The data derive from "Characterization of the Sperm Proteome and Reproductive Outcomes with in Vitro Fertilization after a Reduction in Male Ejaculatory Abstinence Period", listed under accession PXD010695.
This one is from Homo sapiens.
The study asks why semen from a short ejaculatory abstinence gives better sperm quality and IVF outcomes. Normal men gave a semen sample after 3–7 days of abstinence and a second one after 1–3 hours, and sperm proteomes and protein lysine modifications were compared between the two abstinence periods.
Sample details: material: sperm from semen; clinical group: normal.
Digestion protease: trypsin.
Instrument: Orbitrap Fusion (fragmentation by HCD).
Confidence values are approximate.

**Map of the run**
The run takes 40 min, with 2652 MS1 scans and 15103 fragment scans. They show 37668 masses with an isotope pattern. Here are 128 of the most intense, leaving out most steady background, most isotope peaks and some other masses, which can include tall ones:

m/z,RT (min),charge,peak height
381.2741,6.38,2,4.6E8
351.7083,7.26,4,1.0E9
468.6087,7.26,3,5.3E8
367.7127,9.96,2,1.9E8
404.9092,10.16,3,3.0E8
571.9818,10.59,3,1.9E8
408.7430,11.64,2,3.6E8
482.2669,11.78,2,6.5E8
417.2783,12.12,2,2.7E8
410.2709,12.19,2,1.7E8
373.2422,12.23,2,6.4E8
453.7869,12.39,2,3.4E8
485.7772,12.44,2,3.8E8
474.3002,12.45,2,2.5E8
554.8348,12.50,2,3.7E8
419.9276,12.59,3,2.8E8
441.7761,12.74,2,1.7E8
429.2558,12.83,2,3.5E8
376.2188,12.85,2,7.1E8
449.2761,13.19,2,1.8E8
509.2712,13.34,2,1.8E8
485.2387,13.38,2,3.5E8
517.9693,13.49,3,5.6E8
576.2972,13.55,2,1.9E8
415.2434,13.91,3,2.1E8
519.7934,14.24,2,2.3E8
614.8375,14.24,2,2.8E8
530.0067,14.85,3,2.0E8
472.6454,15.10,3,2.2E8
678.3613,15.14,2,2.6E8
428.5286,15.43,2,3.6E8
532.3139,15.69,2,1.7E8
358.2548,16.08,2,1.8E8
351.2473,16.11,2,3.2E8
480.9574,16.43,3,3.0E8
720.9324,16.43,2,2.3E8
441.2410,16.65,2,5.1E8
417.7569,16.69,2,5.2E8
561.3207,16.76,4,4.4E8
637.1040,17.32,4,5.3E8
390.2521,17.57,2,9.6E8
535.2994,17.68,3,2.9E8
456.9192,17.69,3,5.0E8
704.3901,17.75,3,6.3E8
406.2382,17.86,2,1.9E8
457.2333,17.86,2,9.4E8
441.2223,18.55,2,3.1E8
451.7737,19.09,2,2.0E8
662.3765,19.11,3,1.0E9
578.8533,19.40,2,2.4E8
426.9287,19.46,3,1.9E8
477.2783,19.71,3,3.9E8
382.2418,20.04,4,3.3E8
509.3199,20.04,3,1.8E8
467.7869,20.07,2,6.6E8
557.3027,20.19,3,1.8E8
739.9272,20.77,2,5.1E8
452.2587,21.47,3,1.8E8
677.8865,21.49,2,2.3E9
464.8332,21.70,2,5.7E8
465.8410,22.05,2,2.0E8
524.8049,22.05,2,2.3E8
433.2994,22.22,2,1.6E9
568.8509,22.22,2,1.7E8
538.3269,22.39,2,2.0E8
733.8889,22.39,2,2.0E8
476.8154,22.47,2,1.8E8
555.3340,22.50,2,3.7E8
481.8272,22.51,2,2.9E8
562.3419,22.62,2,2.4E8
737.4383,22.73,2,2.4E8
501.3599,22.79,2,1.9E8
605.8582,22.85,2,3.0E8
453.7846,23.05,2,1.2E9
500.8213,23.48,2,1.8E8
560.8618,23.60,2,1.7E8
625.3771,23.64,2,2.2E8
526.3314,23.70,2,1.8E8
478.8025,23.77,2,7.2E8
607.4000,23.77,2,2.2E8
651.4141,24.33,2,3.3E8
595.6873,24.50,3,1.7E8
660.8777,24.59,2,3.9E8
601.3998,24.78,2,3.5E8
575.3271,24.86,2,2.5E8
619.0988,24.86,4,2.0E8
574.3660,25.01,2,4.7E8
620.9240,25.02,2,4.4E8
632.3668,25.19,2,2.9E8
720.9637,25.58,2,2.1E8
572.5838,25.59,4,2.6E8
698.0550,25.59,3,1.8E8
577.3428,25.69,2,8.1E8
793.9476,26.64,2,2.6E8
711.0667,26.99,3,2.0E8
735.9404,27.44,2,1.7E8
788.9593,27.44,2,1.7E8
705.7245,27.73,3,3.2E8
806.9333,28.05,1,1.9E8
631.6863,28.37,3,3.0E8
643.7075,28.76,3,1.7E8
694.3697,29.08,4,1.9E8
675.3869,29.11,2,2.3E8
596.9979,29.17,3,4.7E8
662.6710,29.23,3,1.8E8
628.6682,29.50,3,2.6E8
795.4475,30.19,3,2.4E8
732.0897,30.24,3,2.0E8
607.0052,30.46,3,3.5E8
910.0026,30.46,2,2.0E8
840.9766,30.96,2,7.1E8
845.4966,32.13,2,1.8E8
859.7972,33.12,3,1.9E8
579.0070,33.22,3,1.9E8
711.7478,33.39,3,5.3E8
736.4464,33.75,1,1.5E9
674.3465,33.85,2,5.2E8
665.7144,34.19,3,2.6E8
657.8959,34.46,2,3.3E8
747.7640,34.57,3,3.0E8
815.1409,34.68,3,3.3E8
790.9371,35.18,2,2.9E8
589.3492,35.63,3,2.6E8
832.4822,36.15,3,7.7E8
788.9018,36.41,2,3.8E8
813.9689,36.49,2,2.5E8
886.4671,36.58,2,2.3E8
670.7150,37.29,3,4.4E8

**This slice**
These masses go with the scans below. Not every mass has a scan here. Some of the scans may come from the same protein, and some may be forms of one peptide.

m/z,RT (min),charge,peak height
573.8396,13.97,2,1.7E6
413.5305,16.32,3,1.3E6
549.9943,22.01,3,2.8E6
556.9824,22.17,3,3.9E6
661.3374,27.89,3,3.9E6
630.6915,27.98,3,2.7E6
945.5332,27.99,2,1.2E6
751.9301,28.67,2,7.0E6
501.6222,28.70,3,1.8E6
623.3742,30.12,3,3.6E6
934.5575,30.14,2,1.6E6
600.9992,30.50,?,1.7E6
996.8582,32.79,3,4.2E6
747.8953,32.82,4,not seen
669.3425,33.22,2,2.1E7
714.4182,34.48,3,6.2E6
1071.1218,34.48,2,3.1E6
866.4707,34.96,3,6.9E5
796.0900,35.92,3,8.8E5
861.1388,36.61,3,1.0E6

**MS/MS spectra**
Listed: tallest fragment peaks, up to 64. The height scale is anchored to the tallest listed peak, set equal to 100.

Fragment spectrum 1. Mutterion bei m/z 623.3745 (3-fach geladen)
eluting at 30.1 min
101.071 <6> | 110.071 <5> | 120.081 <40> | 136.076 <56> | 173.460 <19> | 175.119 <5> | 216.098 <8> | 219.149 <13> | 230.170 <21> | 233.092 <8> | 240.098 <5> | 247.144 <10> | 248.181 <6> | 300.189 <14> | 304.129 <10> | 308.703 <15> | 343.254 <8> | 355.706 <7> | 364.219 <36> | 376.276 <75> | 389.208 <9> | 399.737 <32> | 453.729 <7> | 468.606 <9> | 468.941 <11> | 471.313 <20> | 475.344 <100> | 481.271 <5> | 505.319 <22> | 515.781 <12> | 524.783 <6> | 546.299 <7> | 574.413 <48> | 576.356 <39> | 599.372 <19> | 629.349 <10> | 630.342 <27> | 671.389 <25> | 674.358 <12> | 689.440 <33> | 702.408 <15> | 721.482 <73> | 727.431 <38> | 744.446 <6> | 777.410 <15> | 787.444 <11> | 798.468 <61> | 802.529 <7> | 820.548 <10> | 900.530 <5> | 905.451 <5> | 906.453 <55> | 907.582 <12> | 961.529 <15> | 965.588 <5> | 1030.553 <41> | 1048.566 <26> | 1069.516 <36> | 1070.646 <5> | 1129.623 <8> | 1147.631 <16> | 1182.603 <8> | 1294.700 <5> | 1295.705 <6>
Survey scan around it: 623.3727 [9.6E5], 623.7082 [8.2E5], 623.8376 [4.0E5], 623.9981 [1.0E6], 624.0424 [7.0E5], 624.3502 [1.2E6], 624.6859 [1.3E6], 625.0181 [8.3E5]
ID: [+229.1629]-LQQQAYSVFVVK[+229.1629]
Certainty: confident, 99%
Competing matches: none found
Annotated peaks:
- 376.276: y1
- 475.344: y2
- 574.413: y3
- 721.482: y4
- 820.548: y5
- 907.582: y6
- 1070.646: y7
- 343.254: b1
- 471.313: b2
- 599.372: b3
- 727.431: b4
- 798.468: b5
- 961.529: b6
- 1048.566: b7
- 1147.631: b8
- 1294.700: b9
- 1030.553: b7-H2O
- 1129.623: b8-H2O
- 219.149: VF-CO internal
- 247.144: VF internal
- 101.071: Imm-Q
- 120.081: Imm-F
- 136.076: Imm-Y
- 230.170: cleaved tag
- 1295.705: b9 isotope

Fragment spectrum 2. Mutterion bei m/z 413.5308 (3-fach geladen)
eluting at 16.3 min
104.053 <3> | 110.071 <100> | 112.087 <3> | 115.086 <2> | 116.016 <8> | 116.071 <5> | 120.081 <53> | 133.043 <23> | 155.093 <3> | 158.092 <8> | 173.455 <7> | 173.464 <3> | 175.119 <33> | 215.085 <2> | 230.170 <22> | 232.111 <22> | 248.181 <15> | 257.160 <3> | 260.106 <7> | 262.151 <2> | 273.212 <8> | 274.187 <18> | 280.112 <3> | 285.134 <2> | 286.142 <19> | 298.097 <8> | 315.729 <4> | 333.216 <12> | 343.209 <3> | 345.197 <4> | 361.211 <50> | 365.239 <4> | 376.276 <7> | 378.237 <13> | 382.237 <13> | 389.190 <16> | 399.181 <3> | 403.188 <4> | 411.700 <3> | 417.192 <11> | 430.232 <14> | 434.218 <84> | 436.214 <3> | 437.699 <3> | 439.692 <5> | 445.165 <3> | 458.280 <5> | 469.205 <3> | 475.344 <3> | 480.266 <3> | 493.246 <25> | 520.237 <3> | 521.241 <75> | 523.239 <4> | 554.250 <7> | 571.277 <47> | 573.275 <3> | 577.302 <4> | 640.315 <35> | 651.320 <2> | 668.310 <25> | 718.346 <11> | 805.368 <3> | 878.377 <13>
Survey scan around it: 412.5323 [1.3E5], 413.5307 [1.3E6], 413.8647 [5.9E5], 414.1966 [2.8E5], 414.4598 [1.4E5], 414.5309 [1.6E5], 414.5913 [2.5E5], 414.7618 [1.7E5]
ID: [+229.1629]-MC[+57.0215]FHC[+57.0215]VR
Certainty: confident, 99%
Competing matches: none found
Annotated peaks:
- 175.119: y1
- 274.187: y2
- 434.218: y3
- 571.277: y4
- 286.142: y4^2+
- 718.346: y5
- 878.377: y6
- 439.692: y6^2+
- 361.211: b1
- 521.241: b2
- 668.310: b3
- 805.368: b4
- 403.188: b4^2+
- 158.092: y1-NH3
- 257.160: y2-NH3
- 417.192: y3-NH3
- 554.250: y4-NH3
- 333.216: a1
- 493.246: a2
- 640.315: a3
- 232.111: C[+57.0215]V-CO internal
- 260.106: C[+57.0215]V internal
- 285.134: FH internal
- 298.097: HC[+57.0215] internal
- 445.165: C[+57.0215]FH internal
- 104.053: Imm-M
- 110.071: Imm-H
- 112.087: Imm-R-NH3
- 120.081: Imm-F
- 133.043: Imm-C(cam)
- 230.170: cleaved tag

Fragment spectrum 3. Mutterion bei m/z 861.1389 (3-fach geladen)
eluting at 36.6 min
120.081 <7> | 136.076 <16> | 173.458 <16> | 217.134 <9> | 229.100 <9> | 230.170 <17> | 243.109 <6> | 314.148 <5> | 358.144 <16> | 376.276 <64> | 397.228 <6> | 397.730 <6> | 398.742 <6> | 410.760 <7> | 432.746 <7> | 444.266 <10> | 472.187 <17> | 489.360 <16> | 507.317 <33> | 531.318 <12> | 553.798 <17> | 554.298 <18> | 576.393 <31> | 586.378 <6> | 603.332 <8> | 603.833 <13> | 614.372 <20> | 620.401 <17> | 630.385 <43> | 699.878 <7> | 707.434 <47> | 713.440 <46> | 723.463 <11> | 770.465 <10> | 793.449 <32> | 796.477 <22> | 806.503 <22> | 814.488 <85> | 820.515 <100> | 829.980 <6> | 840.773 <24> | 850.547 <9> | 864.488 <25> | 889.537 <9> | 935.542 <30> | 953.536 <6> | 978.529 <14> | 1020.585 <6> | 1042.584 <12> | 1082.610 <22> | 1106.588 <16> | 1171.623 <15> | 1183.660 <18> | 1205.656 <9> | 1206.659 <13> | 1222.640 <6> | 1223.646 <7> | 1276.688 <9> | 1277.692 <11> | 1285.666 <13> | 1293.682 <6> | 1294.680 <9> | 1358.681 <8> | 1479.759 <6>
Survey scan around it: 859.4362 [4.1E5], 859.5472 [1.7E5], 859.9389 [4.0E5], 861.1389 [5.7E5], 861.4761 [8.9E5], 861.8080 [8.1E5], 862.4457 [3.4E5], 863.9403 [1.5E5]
ID: [+229.1629]-VDGLVTPMENLTFDPFSIK[+229.1629]
Certainty: confident, 99%
Competing matches: none found
Annotated peaks:
- 376.276: y1
- 489.360: y2
- 576.393: y3
- 723.463: y4
- 820.515: y5
- 410.760: y5^2+
- 935.542: y6
- 1082.610: y7
- 1183.660: y8
- 444.266: b2
- 614.372: b4
- 713.440: b5
- 814.488: b6
- 1042.584: b8
- 1171.623: b9
- 1285.666: b10
- 796.477: b6-H2O
- 586.378: a4
- 229.100: PM internal
- 358.144: PME internal
- 472.187: PMEN internal
- 120.081: Imm-F
- 230.170: cleaved tag

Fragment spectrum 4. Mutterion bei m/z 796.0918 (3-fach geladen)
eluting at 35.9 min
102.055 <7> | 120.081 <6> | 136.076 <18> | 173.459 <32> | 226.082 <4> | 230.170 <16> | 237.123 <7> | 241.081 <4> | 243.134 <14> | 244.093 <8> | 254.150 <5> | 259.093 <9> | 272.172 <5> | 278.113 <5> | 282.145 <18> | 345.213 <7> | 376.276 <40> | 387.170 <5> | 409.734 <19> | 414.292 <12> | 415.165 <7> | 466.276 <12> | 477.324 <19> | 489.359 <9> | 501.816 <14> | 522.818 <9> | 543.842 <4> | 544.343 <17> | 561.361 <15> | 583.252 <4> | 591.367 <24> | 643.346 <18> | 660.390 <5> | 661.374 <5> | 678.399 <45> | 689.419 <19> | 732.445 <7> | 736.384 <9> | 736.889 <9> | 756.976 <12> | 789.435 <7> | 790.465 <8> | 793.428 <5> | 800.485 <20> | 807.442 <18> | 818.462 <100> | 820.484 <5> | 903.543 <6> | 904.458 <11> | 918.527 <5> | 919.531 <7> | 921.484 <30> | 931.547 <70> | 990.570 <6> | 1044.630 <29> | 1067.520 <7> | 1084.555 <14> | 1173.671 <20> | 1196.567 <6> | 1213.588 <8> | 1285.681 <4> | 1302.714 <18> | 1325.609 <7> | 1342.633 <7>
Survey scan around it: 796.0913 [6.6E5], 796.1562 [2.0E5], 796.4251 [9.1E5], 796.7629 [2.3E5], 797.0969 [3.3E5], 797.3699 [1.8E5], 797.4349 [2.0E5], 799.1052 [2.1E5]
ID: [+229.1629]-ALFQEILEEYNESNTK[+229.1629]
Certainty: confident, 99%
Competing matches: none found
Annotated peaks:
- 376.276: y1
- 477.324: y2
- 591.367: y3
- 678.399: y4
- 807.442: y5
- 921.484: y6
- 1084.555: y7
- 1213.588: y8
- 1342.633: y9
- 414.292: b2
- 561.361: b3
- 689.419: b4
- 818.462: b5
- 931.547: b6
- 1044.630: b7
- 1173.671: b8
- 1302.714: b9
- 660.390: y4-H2O
- 661.374: y4-NH3
- 789.435: y5-H2O
- 904.458: y6-NH3
- 1067.520: y7-NH3
- 1196.567: y8-NH3
- 1325.609: y9-NH3
- 1285.681: b9-NH3
- 790.465: a5
- 226.082: NE-H2O internal
- 241.081: EE-H2O internal
- 243.134: EI internal
- 244.093: NE internal
- 259.093: EE internal
- 278.113: YN internal
- 102.055: Imm-E
- 120.081: Imm-F
- 136.076: Imm-Y
- 230.170: cleaved tag

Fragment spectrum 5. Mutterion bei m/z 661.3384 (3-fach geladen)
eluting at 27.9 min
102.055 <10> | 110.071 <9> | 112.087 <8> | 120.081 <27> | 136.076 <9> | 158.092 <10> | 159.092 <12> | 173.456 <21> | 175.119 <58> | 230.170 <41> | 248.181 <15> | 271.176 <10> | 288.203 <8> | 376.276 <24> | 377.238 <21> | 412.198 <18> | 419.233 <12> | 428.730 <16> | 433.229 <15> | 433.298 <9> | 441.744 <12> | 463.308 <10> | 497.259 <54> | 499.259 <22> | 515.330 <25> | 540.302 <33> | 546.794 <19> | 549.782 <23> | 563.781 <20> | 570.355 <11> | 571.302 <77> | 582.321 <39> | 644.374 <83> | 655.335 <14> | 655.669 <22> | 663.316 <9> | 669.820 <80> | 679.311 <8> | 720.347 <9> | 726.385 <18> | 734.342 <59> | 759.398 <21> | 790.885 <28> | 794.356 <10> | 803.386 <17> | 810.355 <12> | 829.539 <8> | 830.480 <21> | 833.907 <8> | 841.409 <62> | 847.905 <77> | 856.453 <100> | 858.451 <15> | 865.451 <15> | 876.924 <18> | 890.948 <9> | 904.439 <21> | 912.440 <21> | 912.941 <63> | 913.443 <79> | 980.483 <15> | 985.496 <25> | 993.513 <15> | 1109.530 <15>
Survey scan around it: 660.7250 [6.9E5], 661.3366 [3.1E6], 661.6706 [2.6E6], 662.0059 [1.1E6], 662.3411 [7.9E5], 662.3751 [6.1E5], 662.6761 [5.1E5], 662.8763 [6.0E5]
ID: [+229.1629]-FYWDREPDELNIR
Certainty: confident, 99%
Competing matches: none found
Annotated peaks:
- 175.119: y1
- 288.203: y2
- 515.330: y4
- 644.374: y5
- 759.398: y6
- 856.453: y7
- 428.730: y7^2+
- 985.496: y8
- 571.302: y9^2+
- 803.386: y12^2+
- 377.238: b1
- 540.302: b2
- 726.385: b3
- 841.409: b4
- 499.259: b5^2+
- 563.781: b6^2+
- 669.820: b8^2+
- 734.342: b9^2+
- 790.885: b10^2+
- 847.905: b11^2+
- 904.439: b12^2+
- 158.092: y1-NH3
- 271.176: y2-NH3
- 980.483: b5-NH3
- 1109.530: b6-NH3
- 655.335: precursor-H2O^3+
- 102.055: Imm-E
- 112.087: Imm-R-NH3
- 120.081: Imm-F
- 136.076: Imm-Y
- 159.092: Imm-W
- 230.170: cleaved tag
- 655.669: precursor-H2O^3+ isotope

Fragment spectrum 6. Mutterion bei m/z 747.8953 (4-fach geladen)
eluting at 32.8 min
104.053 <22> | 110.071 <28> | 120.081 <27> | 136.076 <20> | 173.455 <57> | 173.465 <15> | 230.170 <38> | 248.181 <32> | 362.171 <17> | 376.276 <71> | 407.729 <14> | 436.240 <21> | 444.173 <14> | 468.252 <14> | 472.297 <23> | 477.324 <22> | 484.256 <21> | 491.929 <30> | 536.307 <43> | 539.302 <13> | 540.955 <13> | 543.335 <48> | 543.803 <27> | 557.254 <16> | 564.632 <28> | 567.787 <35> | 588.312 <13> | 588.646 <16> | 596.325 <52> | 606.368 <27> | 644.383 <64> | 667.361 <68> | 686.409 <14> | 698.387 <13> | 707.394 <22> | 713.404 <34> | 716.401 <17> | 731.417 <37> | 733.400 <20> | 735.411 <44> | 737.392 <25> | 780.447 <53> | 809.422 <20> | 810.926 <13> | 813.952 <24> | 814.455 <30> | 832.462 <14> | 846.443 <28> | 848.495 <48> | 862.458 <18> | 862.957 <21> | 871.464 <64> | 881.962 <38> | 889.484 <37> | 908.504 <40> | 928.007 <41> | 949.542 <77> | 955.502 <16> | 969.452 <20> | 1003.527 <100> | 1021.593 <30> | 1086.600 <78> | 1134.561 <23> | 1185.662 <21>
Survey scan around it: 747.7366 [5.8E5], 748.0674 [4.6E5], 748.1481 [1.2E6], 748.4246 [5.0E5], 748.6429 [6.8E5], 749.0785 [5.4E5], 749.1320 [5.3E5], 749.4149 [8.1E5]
ID: [+229.1629]-ELATSTGNMLDNVDLVHTLEETK[+229.1629]
Certainty: confident, 99%
Competing matches: none found
Annotated peaks:
- 376.276: y1
- 477.324: y2
- 606.368: y3
- 735.411: y4
- 848.495: y5
- 949.542: y6
- 1086.600: y7
- 543.803: y7^2+
- 1185.662: y8
- 707.394: y10^2+
- 813.952: y12^2+
- 871.464: y13^2+
- 928.007: y14^2+
- 472.297: b2
- 543.335: b3
- 644.383: b4
- 731.417: b5
- 832.462: b6
- 889.484: b7
- 1003.527: b8
- 1134.561: b9
- 698.387: y10-H2O^2+
- 862.458: y13-H2O^2+
- 862.957: y13-NH3^2+
- 713.404: b5-H2O
- 814.455: b6-H2O
- 444.173: DNVD internal
- 104.053: Imm-M
- 110.071: Imm-H
- 230.170: cleaved tag

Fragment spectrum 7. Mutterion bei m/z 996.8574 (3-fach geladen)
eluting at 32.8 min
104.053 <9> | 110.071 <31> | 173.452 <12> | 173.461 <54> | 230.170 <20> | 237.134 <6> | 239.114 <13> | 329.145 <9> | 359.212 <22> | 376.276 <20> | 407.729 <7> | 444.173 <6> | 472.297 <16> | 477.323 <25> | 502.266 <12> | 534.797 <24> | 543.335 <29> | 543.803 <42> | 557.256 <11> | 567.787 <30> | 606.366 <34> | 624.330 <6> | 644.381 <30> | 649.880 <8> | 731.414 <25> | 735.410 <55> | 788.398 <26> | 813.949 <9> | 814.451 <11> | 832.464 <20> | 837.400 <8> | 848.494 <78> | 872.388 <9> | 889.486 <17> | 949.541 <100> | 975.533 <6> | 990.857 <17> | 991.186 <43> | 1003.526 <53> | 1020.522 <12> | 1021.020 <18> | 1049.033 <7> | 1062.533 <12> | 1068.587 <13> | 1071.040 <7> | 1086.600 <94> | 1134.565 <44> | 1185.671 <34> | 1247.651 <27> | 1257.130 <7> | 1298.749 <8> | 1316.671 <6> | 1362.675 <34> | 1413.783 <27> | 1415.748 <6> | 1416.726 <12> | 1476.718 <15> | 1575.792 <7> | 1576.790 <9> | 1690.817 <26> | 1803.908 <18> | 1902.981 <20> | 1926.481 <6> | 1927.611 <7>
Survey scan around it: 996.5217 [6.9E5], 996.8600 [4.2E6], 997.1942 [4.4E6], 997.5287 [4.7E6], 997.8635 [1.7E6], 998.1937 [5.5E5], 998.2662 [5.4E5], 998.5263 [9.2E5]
The same neutral mass as scan 6, at another charge and at about the same time. Recurring here: scan 6's y3, y4, y5, y6, y7, y7^2+, y8 and y12^2+.
ID: [+229.1629]-ELATSTGNMLDNVDLVHTLEETK[+229.1629]
Certainty: confident, 99%
Competing matches: none found
Annotated peaks:
- 376.276: y1
- 477.323: y2
- 606.366: y3
- 735.410: y4
- 848.494: y5
- 949.541: y6
- 1086.600: y7
- 543.803: y7^2+
- 1185.671: y8
- 1298.749: y9
- 649.880: y9^2+
- 1413.783: y10
- 813.949: y12^2+
- 359.212: b1
- 472.297: b2
- 543.335: b3
- 644.381: b4
- 731.414: b5
- 832.464: b6
- 889.486: b7
- 1003.526: b8
- 1134.565: b9
- 1247.651: b10
- 1362.675: b11
- 1476.718: b12
- 1575.792: b13
- 1690.817: b14
- 1803.908: b15
- 1902.981: b16
- 1020.522: b17^2+
- 1071.040: b18^2+
- 1068.587: y7-H2O
- 534.797: y7-H2O^2+
- 814.451: b6-H2O
- 1062.533: b18-NH3^2+
- 975.533: a8
- 990.857: precursor-H2O^3+
- 991.186: precursor-NH3^3+
- 237.134: VH internal
- 239.114: HT internal
- 329.145: DNV internal
- 444.173: DNVD internal
- 104.053: Imm-M
- 110.071: Imm-H
- 230.170: cleaved tag
- 1021.020: b17^2+ isotope
- 1576.790: b13 isotope

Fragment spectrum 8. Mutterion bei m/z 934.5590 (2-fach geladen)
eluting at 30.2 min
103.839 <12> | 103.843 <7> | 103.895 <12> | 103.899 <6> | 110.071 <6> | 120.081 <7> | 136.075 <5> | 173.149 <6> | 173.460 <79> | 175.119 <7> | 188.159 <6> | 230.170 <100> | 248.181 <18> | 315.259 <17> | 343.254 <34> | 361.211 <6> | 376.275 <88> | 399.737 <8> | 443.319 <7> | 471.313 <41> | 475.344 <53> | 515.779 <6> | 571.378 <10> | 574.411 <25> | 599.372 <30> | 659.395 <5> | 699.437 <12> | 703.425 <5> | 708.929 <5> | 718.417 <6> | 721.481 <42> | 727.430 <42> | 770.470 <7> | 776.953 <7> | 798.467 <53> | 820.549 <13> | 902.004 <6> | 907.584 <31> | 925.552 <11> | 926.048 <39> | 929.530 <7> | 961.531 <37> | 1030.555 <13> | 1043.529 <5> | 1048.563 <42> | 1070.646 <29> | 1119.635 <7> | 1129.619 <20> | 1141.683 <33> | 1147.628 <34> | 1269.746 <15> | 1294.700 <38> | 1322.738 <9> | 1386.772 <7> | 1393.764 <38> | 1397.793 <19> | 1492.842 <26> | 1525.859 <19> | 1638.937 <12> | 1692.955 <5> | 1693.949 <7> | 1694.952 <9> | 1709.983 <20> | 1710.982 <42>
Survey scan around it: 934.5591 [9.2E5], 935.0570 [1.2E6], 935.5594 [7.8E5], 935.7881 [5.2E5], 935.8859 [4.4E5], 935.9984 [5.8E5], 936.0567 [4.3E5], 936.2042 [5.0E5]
Same neutral mass as scan 1, at another charge and at about the same time. Recurring here: scan 1's b9, y1, y2, y3, y4, y5, y6 and y7.
ID: [+229.1629]-LQQQAYSVFVVK[+229.1629]
Certainty: confident, 99%
Competing matches: none found
Annotated peaks:
- 376.275: y1
- 475.344: y2
- 574.411: y3
- 721.481: y4
- 820.549: y5
- 907.584: y6
- 1070.646: y7
- 1141.683: y8
- 1269.746: y9
- 1397.793: y10
- 1525.859: y11
- 343.254: b1
- 471.313: b2
- 599.372: b3
- 727.430: b4
- 798.467: b5
- 961.531: b6
- 1048.563: b7
- 1147.628: b8
- 1294.700: b9
- 1393.764: b10
- 1492.842: b11
- 1030.555: b7-H2O
- 1129.619: b8-H2O
- 315.259: a1
- 443.319: a2
- 571.378: a3
- 699.437: a4
- 770.470: a5
- 1119.635: a8
- 925.552: precursor-H2O^2+
- 926.048: precursor-NH3^2+
- 120.081: Imm-F
- 136.075: Imm-Y
- 230.170: cleaved tag

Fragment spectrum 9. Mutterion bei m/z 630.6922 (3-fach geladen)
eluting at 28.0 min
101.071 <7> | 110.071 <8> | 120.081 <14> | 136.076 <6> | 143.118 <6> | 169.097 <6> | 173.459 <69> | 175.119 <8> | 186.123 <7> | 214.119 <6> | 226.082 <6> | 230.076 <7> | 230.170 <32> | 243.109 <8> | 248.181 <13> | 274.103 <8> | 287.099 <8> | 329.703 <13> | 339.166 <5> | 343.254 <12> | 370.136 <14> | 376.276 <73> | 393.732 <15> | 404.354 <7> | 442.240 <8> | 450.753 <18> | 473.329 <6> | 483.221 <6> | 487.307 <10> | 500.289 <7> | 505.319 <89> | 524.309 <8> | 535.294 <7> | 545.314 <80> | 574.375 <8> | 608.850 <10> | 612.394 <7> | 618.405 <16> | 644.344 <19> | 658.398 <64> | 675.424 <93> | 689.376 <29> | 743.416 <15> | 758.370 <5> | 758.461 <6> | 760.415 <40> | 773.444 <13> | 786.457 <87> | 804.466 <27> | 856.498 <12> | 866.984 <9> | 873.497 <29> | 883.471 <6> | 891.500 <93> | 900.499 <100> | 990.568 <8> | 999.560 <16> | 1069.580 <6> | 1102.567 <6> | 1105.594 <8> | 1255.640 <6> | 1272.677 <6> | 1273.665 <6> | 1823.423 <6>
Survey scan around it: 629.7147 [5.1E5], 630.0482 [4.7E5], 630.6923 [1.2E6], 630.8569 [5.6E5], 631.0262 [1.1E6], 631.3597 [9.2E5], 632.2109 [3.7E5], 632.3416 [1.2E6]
ID: [+229.1629]-LSDLQNVSEGLEK[+229.1629]
Certainty: confident, 99%
Competing matches: none found
Annotated peaks:
- 376.276: y1
- 505.319: y2
- 618.405: y3
- 675.424: y4
- 804.466: y5
- 891.500: y6
- 990.568: y7
- 343.254: b1
- 545.314: b3
- 658.398: b4
- 786.457: b5
- 900.499: b6
- 999.560: b7
- 487.307: y2-H2O
- 329.703: y4-NH3^2+
- 393.732: y5-H2O^2+
- 873.497: y6-H2O
- 883.471: b6-NH3
- 1069.580: b8-NH3
- 1255.640: b10-NH3
- 758.461: a5
- 186.123: NV-CO internal
- 214.119: NV internal
- 243.109: QN internal
- 274.103: SEG internal
- 101.071: Imm-Q
- 230.170: cleaved tag

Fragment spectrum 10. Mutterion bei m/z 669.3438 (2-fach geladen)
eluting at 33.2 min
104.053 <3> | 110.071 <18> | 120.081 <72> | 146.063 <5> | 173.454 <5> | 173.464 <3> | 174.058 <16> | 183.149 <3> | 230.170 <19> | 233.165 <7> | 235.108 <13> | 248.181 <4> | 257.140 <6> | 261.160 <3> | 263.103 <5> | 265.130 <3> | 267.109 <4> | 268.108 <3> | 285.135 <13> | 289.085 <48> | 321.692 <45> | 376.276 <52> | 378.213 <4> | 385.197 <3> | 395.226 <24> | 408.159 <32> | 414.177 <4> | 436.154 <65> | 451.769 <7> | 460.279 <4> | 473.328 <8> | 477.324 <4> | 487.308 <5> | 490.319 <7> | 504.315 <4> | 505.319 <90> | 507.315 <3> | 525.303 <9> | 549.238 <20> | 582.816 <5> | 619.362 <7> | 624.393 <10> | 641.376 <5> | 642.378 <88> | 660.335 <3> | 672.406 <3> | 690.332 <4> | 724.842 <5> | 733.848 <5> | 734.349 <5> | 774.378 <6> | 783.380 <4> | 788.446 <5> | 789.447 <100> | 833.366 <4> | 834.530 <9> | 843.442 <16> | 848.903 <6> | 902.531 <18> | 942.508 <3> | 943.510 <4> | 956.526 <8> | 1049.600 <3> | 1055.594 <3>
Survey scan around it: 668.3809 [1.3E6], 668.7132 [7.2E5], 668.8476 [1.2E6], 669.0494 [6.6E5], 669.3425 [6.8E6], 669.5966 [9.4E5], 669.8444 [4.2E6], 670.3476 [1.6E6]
ID: [+42.0106]-MDFIFHEK[+229.1629]
Certainty: confident, 99%
Competing matches: none found
Annotated peaks:
- 376.276: y1
- 505.319: y2
- 642.378: y3
- 789.447: y4
- 395.226: y4^2+
- 902.531: y5
- 451.769: y5^2+
- 1049.600: y6
- 525.303: y6^2+
- 582.816: y7^2+
- 174.058: b1
- 289.085: b2
- 436.154: b3
- 549.238: b4
- 833.366: b6
- 487.308: y2-H2O
- 146.063: a1
- 408.159: a3
- 660.335: precursor-H2O^2+
- 233.165: FI-CO internal
- 235.108: DF-CO internal
- 257.140: FH-CO internal
- 261.160: FI internal
- 263.103: DF internal
- 267.109: HE internal
- 285.135: FH internal
- 414.177: FHE internal
- 104.053: Imm-M
- 110.071: Imm-H
- 120.081: Imm-F
- 230.170: cleaved tag

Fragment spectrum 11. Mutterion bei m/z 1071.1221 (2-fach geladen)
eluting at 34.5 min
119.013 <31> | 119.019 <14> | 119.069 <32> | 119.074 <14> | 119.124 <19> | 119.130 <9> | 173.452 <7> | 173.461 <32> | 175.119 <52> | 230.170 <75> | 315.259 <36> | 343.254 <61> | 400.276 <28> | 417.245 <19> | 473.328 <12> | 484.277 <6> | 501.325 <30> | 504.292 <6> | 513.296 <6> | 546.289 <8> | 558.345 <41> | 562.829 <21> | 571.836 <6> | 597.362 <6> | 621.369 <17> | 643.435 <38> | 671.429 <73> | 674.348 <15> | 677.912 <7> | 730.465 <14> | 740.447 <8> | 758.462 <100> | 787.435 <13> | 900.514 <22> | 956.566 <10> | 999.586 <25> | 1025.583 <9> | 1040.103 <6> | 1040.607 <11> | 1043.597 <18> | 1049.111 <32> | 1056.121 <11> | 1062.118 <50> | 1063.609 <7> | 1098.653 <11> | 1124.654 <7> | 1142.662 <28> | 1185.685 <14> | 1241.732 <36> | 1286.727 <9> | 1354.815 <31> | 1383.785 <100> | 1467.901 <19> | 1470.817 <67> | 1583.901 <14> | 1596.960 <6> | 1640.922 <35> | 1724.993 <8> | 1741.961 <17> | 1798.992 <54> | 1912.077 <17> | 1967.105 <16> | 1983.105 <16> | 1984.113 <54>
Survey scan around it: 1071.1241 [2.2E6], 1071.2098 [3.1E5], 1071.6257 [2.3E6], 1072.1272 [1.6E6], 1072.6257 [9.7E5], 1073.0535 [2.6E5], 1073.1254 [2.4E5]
ID: [+229.1629]-LGTGLSPTSVVLLQELER
Certainty: confident, 99%
Competing matches: none found
Annotated peaks:
- 175.119: y1
- 417.245: y3
- 546.289: y4
- 674.348: y5
- 787.435: y6
- 900.514: y7
- 999.586: y8
- 1098.653: y9
- 1185.685: y10
- 1286.727: y11
- 1383.785: y12
- 1470.817: y13
- 1583.901: y14
- 1640.922: y15
- 1741.961: y16
- 1798.992: y17
- 343.254: b1
- 400.276: b2
- 501.325: b3
- 558.345: b4
- 671.429: b5
- 758.462: b6
- 956.566: b8
- 1043.597: b9
- 1142.662: b10
- 1241.732: b11
- 1354.815: b12
- 1467.901: b13
- 1724.993: b15
- 740.447: b6-H2O
- 1025.583: b9-H2O
- 1124.654: b10-H2O
- 315.259: a1
- 473.328: a3
- 643.435: a5
- 730.465: a6
- 1062.118: precursor-H2O^2+
- 484.277: LLQE internal
- 597.362: PTSVVL internal
- 230.170: cleaved tag

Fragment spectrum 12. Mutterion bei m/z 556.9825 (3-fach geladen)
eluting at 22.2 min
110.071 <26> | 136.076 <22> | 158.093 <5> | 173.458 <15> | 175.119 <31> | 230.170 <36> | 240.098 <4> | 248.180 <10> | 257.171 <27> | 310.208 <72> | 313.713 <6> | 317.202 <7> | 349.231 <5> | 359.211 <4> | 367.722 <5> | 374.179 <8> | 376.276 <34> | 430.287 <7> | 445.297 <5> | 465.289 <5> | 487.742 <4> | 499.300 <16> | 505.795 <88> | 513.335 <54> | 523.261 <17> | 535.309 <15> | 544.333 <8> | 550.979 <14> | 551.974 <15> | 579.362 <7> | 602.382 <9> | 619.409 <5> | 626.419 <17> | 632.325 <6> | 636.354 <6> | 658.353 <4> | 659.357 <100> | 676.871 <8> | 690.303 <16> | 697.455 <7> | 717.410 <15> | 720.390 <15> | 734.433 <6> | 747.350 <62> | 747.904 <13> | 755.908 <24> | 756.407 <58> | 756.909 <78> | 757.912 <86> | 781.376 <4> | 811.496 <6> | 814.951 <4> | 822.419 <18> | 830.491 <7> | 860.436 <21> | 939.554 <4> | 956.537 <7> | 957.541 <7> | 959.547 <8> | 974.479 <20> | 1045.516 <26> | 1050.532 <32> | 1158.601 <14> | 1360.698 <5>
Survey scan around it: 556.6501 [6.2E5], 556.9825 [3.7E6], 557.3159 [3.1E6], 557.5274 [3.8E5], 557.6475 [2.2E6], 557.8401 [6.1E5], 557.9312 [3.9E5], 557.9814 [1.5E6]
ID: [+229.1629]-SLNDYLDSK[+229.1629]R
Certainty: confident, 99%
Competing matches: none found
Annotated peaks:
- 175.119: y1
- 619.409: y3
- 310.208: y3^2+
- 734.433: y4
- 367.722: y4^2+
- 505.795: y6^2+
- 676.871: y9^2+
- 317.202: b1
- 430.287: b2
- 544.333: b3
- 659.357: b4
- 822.419: b5
- 1050.532: b7
- 158.093: y1-NH3
- 602.382: y3-NH3
- 717.410: y4-NH3
- 359.211: y4-NH3^2+
- 830.491: y5-NH3
- 550.979: precursor-H2O^3+
- 136.076: Imm-Y
- 230.170: cleaved tag

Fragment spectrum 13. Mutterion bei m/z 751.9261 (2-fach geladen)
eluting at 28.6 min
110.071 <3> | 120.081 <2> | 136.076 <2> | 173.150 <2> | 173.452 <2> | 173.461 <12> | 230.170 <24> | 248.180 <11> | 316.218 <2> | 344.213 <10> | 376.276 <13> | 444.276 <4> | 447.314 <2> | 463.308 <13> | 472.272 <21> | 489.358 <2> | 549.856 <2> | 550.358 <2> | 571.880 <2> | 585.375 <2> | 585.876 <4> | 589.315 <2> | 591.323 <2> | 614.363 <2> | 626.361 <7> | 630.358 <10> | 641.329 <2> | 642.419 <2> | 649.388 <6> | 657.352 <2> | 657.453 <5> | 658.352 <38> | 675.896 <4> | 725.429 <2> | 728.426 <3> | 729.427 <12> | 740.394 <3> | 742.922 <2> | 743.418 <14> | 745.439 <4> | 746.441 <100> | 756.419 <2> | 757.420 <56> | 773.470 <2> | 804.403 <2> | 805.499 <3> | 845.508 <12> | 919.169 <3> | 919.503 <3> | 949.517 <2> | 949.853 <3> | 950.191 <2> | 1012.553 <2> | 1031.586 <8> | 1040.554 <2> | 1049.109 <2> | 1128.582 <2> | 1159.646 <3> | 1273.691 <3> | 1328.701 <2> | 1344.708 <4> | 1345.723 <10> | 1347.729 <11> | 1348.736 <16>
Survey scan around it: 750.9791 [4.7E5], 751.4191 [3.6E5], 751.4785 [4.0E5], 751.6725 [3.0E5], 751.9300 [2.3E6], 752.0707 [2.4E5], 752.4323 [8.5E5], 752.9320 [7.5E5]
ID: [+229.1629]-NQWVPWSK[+229.1629]
Certainty: probable, 90%
Competing matches: none found
Annotated peaks:
- 376.276: y1
- 463.308: y2
- 649.388: y3
- 746.441: y4
- 845.508: y5
- 1031.586: y6
- 1159.646: y7
- 344.213: b1
- 472.272: b2
- 658.352: b3
- 757.420: b4
- 1040.554: b6
- 728.426: y4-H2O
- 641.329: b3-NH3
- 740.394: b4-NH3
- 316.218: a1
- 444.276: a2
- 630.358: a3
- 729.427: a4
- 1012.553: a6
- 742.922: precursor-H2O^2+
- 743.418: precursor-NH3^2+
- 230.170: cleaved tag

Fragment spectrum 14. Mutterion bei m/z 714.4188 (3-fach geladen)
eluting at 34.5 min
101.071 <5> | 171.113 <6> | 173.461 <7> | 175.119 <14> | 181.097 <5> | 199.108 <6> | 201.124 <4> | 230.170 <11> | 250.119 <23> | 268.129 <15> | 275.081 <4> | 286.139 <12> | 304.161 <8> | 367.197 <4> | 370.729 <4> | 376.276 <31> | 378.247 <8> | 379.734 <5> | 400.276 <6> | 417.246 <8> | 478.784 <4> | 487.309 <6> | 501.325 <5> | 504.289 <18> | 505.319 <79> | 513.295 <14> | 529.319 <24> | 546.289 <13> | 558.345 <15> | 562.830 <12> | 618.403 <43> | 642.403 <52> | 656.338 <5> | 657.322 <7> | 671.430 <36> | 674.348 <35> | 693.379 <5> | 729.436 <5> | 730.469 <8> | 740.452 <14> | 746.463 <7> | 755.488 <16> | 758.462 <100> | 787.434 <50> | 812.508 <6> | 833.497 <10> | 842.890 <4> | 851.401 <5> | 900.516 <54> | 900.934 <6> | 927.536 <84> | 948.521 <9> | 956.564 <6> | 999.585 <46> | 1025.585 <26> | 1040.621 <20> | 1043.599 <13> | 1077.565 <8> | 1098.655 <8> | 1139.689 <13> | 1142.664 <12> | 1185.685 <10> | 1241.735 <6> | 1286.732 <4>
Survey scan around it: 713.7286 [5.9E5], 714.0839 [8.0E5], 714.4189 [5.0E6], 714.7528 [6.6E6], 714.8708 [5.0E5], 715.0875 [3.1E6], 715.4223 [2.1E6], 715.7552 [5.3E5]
The same neutral mass as scan 11, at another charge and at about the same time. Recurring here: that scan's y4, y5, y6, y7, y8, y9, y10 and y11.
ID: [+229.1629]-LGTGLSPTSVVLLQELER
Certainty: confident, 99%
Competing matches: none found
Annotated peaks:
- 175.119: y1
- 304.161: y2
- 417.246: y3
- 546.289: y4
- 674.348: y5
- 787.434: y6
- 900.516: y7
- 999.585: y8
- 1098.655: y9
- 1185.685: y10
- 1286.732: y11
- 400.276: b2
- 501.325: b3
- 558.345: b4
- 671.430: b5
- 758.462: b6
- 956.564: b8
- 1043.599: b9
- 1142.664: b10
- 1241.735: b11
- 656.338: y5-H2O
- 657.322: y5-NH3
- 740.452: b6-H2O
- 1025.585: b9-H2O
- 730.469: a6
- 171.113: GL internal
- 181.097: PT-H2O internal
- 199.108: PT internal
- 201.124: LS internal
- 268.129: SPT-H2O internal
- 286.139: SPT internal
- 101.071: Imm-Q
- 230.170: cleaved tag

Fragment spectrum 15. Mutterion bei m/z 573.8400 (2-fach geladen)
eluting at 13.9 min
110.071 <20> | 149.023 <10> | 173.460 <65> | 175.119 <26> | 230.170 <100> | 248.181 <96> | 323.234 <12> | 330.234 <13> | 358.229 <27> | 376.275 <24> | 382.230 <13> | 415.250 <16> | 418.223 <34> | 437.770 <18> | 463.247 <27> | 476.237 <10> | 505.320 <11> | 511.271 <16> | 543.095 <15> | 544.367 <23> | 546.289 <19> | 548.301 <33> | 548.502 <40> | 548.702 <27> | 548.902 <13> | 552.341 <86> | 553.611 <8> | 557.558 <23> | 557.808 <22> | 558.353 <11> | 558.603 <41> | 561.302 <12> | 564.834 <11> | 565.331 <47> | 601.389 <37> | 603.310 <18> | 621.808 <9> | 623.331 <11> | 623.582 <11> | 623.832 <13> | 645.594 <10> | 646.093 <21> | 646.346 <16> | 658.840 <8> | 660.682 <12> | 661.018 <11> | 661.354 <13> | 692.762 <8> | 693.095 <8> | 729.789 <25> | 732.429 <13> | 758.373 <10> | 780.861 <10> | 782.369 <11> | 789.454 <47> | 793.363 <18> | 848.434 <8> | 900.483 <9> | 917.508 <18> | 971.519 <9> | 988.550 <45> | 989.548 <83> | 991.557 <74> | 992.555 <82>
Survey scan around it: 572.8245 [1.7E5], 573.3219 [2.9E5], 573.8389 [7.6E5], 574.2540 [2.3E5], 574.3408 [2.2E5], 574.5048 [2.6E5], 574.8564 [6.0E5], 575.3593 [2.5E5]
ID: [+229.1629]-QGMGPAK[+229.1629]
Certainty: confident, 99%
Competing matches: none found
Annotated peaks:
- 376.275: y1
- 544.367: y3
- 601.389: y4
- 732.429: y5
- 789.454: y6
- 358.229: b1
- 415.250: b2
- 546.289: b3
- 603.310: b4
- 330.234: a1
- 564.834: precursor-H2O^2+
- 565.331: precursor-NH3^2+
- 230.170: cleaved tag

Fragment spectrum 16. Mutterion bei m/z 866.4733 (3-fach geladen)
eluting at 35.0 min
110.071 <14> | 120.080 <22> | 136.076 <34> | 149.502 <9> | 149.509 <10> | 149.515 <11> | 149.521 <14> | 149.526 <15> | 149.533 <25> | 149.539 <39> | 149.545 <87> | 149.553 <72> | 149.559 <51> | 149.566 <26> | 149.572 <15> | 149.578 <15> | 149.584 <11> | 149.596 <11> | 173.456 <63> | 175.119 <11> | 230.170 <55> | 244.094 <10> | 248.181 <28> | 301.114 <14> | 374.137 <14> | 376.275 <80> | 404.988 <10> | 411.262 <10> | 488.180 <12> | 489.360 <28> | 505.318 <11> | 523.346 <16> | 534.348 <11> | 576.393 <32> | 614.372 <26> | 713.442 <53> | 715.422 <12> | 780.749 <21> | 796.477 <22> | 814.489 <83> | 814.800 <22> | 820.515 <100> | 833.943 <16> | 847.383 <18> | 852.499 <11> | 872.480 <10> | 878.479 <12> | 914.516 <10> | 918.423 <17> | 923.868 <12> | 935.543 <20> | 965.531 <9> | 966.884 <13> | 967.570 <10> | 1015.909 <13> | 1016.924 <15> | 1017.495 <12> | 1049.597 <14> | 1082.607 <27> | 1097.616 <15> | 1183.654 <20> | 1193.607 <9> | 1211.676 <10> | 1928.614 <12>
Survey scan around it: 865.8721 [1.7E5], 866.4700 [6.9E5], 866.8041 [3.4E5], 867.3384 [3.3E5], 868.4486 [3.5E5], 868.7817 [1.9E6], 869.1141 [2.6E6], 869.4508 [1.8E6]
Relative to scan 3, this peptide measures about 16.00 Da heavier. Shared peaks include that scan's b6, y1, y2, y3, y5, y6, y7 and y8.
ID: [+229.1629]-VDGLVTPM[+15.9949]ENLTFDPFSIK[+229.1629]
Certainty: confident, 99%
Competing matches: none found
Annotated peaks:
- 376.275: y1
- 489.360: y2
- 576.393: y3
- 820.515: y5
- 935.543: y6
- 1082.607: y7
- 1183.654: y8
- 614.372: b4
- 713.442: b5
- 814.489: b6
- 796.477: b6-H2O
- 374.137: PM[+15.9949]E internal
- 411.262: LVTP internal
- 488.180: PM[+15.9949]EN internal
- 120.080: Imm-F
- 230.170: cleaved tag

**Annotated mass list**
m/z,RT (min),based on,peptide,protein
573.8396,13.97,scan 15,[+229.1629]-QGMGPAK[+229.1629],DNAH10
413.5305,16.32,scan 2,[+229.1629]-MC[+57.0215]FHC[+57.0215]VR,DNAH10
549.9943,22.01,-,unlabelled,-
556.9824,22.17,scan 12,[+229.1629]-SLNDYLDSK[+229.1629]R,DNAH10
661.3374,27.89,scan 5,[+229.1629]-FYWDREPDELNIR,DNAH10
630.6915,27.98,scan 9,[+229.1629]-LSDLQNVSEGLEK[+229.1629],DNAH10
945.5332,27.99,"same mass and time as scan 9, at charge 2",[+229.1629]-LSDLQNVSEGLEK[+229.1629],DNAH10
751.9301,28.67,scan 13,[+229.1629]-NQWVPWSK[+229.1629],DNAH10
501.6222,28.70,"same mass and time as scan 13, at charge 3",[+229.1629]-NQWVPWSK[+229.1629],DNAH10
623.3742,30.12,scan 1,[+229.1629]-LQQQAYSVFVVK[+229.1629],ATXN3L
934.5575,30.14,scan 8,[+229.1629]-LQQQAYSVFVVK[+229.1629],ATXN3L
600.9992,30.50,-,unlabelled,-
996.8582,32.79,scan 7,[+229.1629]-ELATSTGNMLDNVDLVHTLEETK[+229.1629],DNAH10
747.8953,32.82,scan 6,[+229.1629]-ELATSTGNMLDNVDLVHTLEETK[+229.1629],DNAH10
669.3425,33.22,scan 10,[+42.0106]-MDFIFHEK[+229.1629],ATXN3L
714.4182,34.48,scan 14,[+229.1629]-LGTGLSPTSVVLLQELER,DNAH10
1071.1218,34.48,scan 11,[+229.1629]-LGTGLSPTSVVLLQELER,DNAH10
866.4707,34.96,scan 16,[+229.1629]-VDGLVTPM[+15.9949]ENLTFDPFSIK[+229.1629],DNAH10
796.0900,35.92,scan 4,[+229.1629]-ALFQEILEEYNESNTK[+229.1629],DNAH10
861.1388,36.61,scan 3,[+229.1629]-VDGLVTPMENLTFDPFSIK[+229.1629],DNAH10

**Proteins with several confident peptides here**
- Scans 1, 8 and 10: 2 peptides of Ataxin-3-like protein (ATXN3L, Q9H3M9). These scans cover residues 1-8 and 155-166 of its 355 residues.
- Scans 2, 3, 4, 5, 6, 7, 9, 11, 12, 13, 14, 15 and 16: 10 peptides of Dynein axonemal heavy chain 10 (DNAH10, Q8IVF4). These scans cover residues 509-527, 917-923, 1537-1549, 1553-1562, 1774-1786, 2404-2411, 2757-2772, 2906-2912, 3599-3621 and 4224-4241 of its 4471 residues.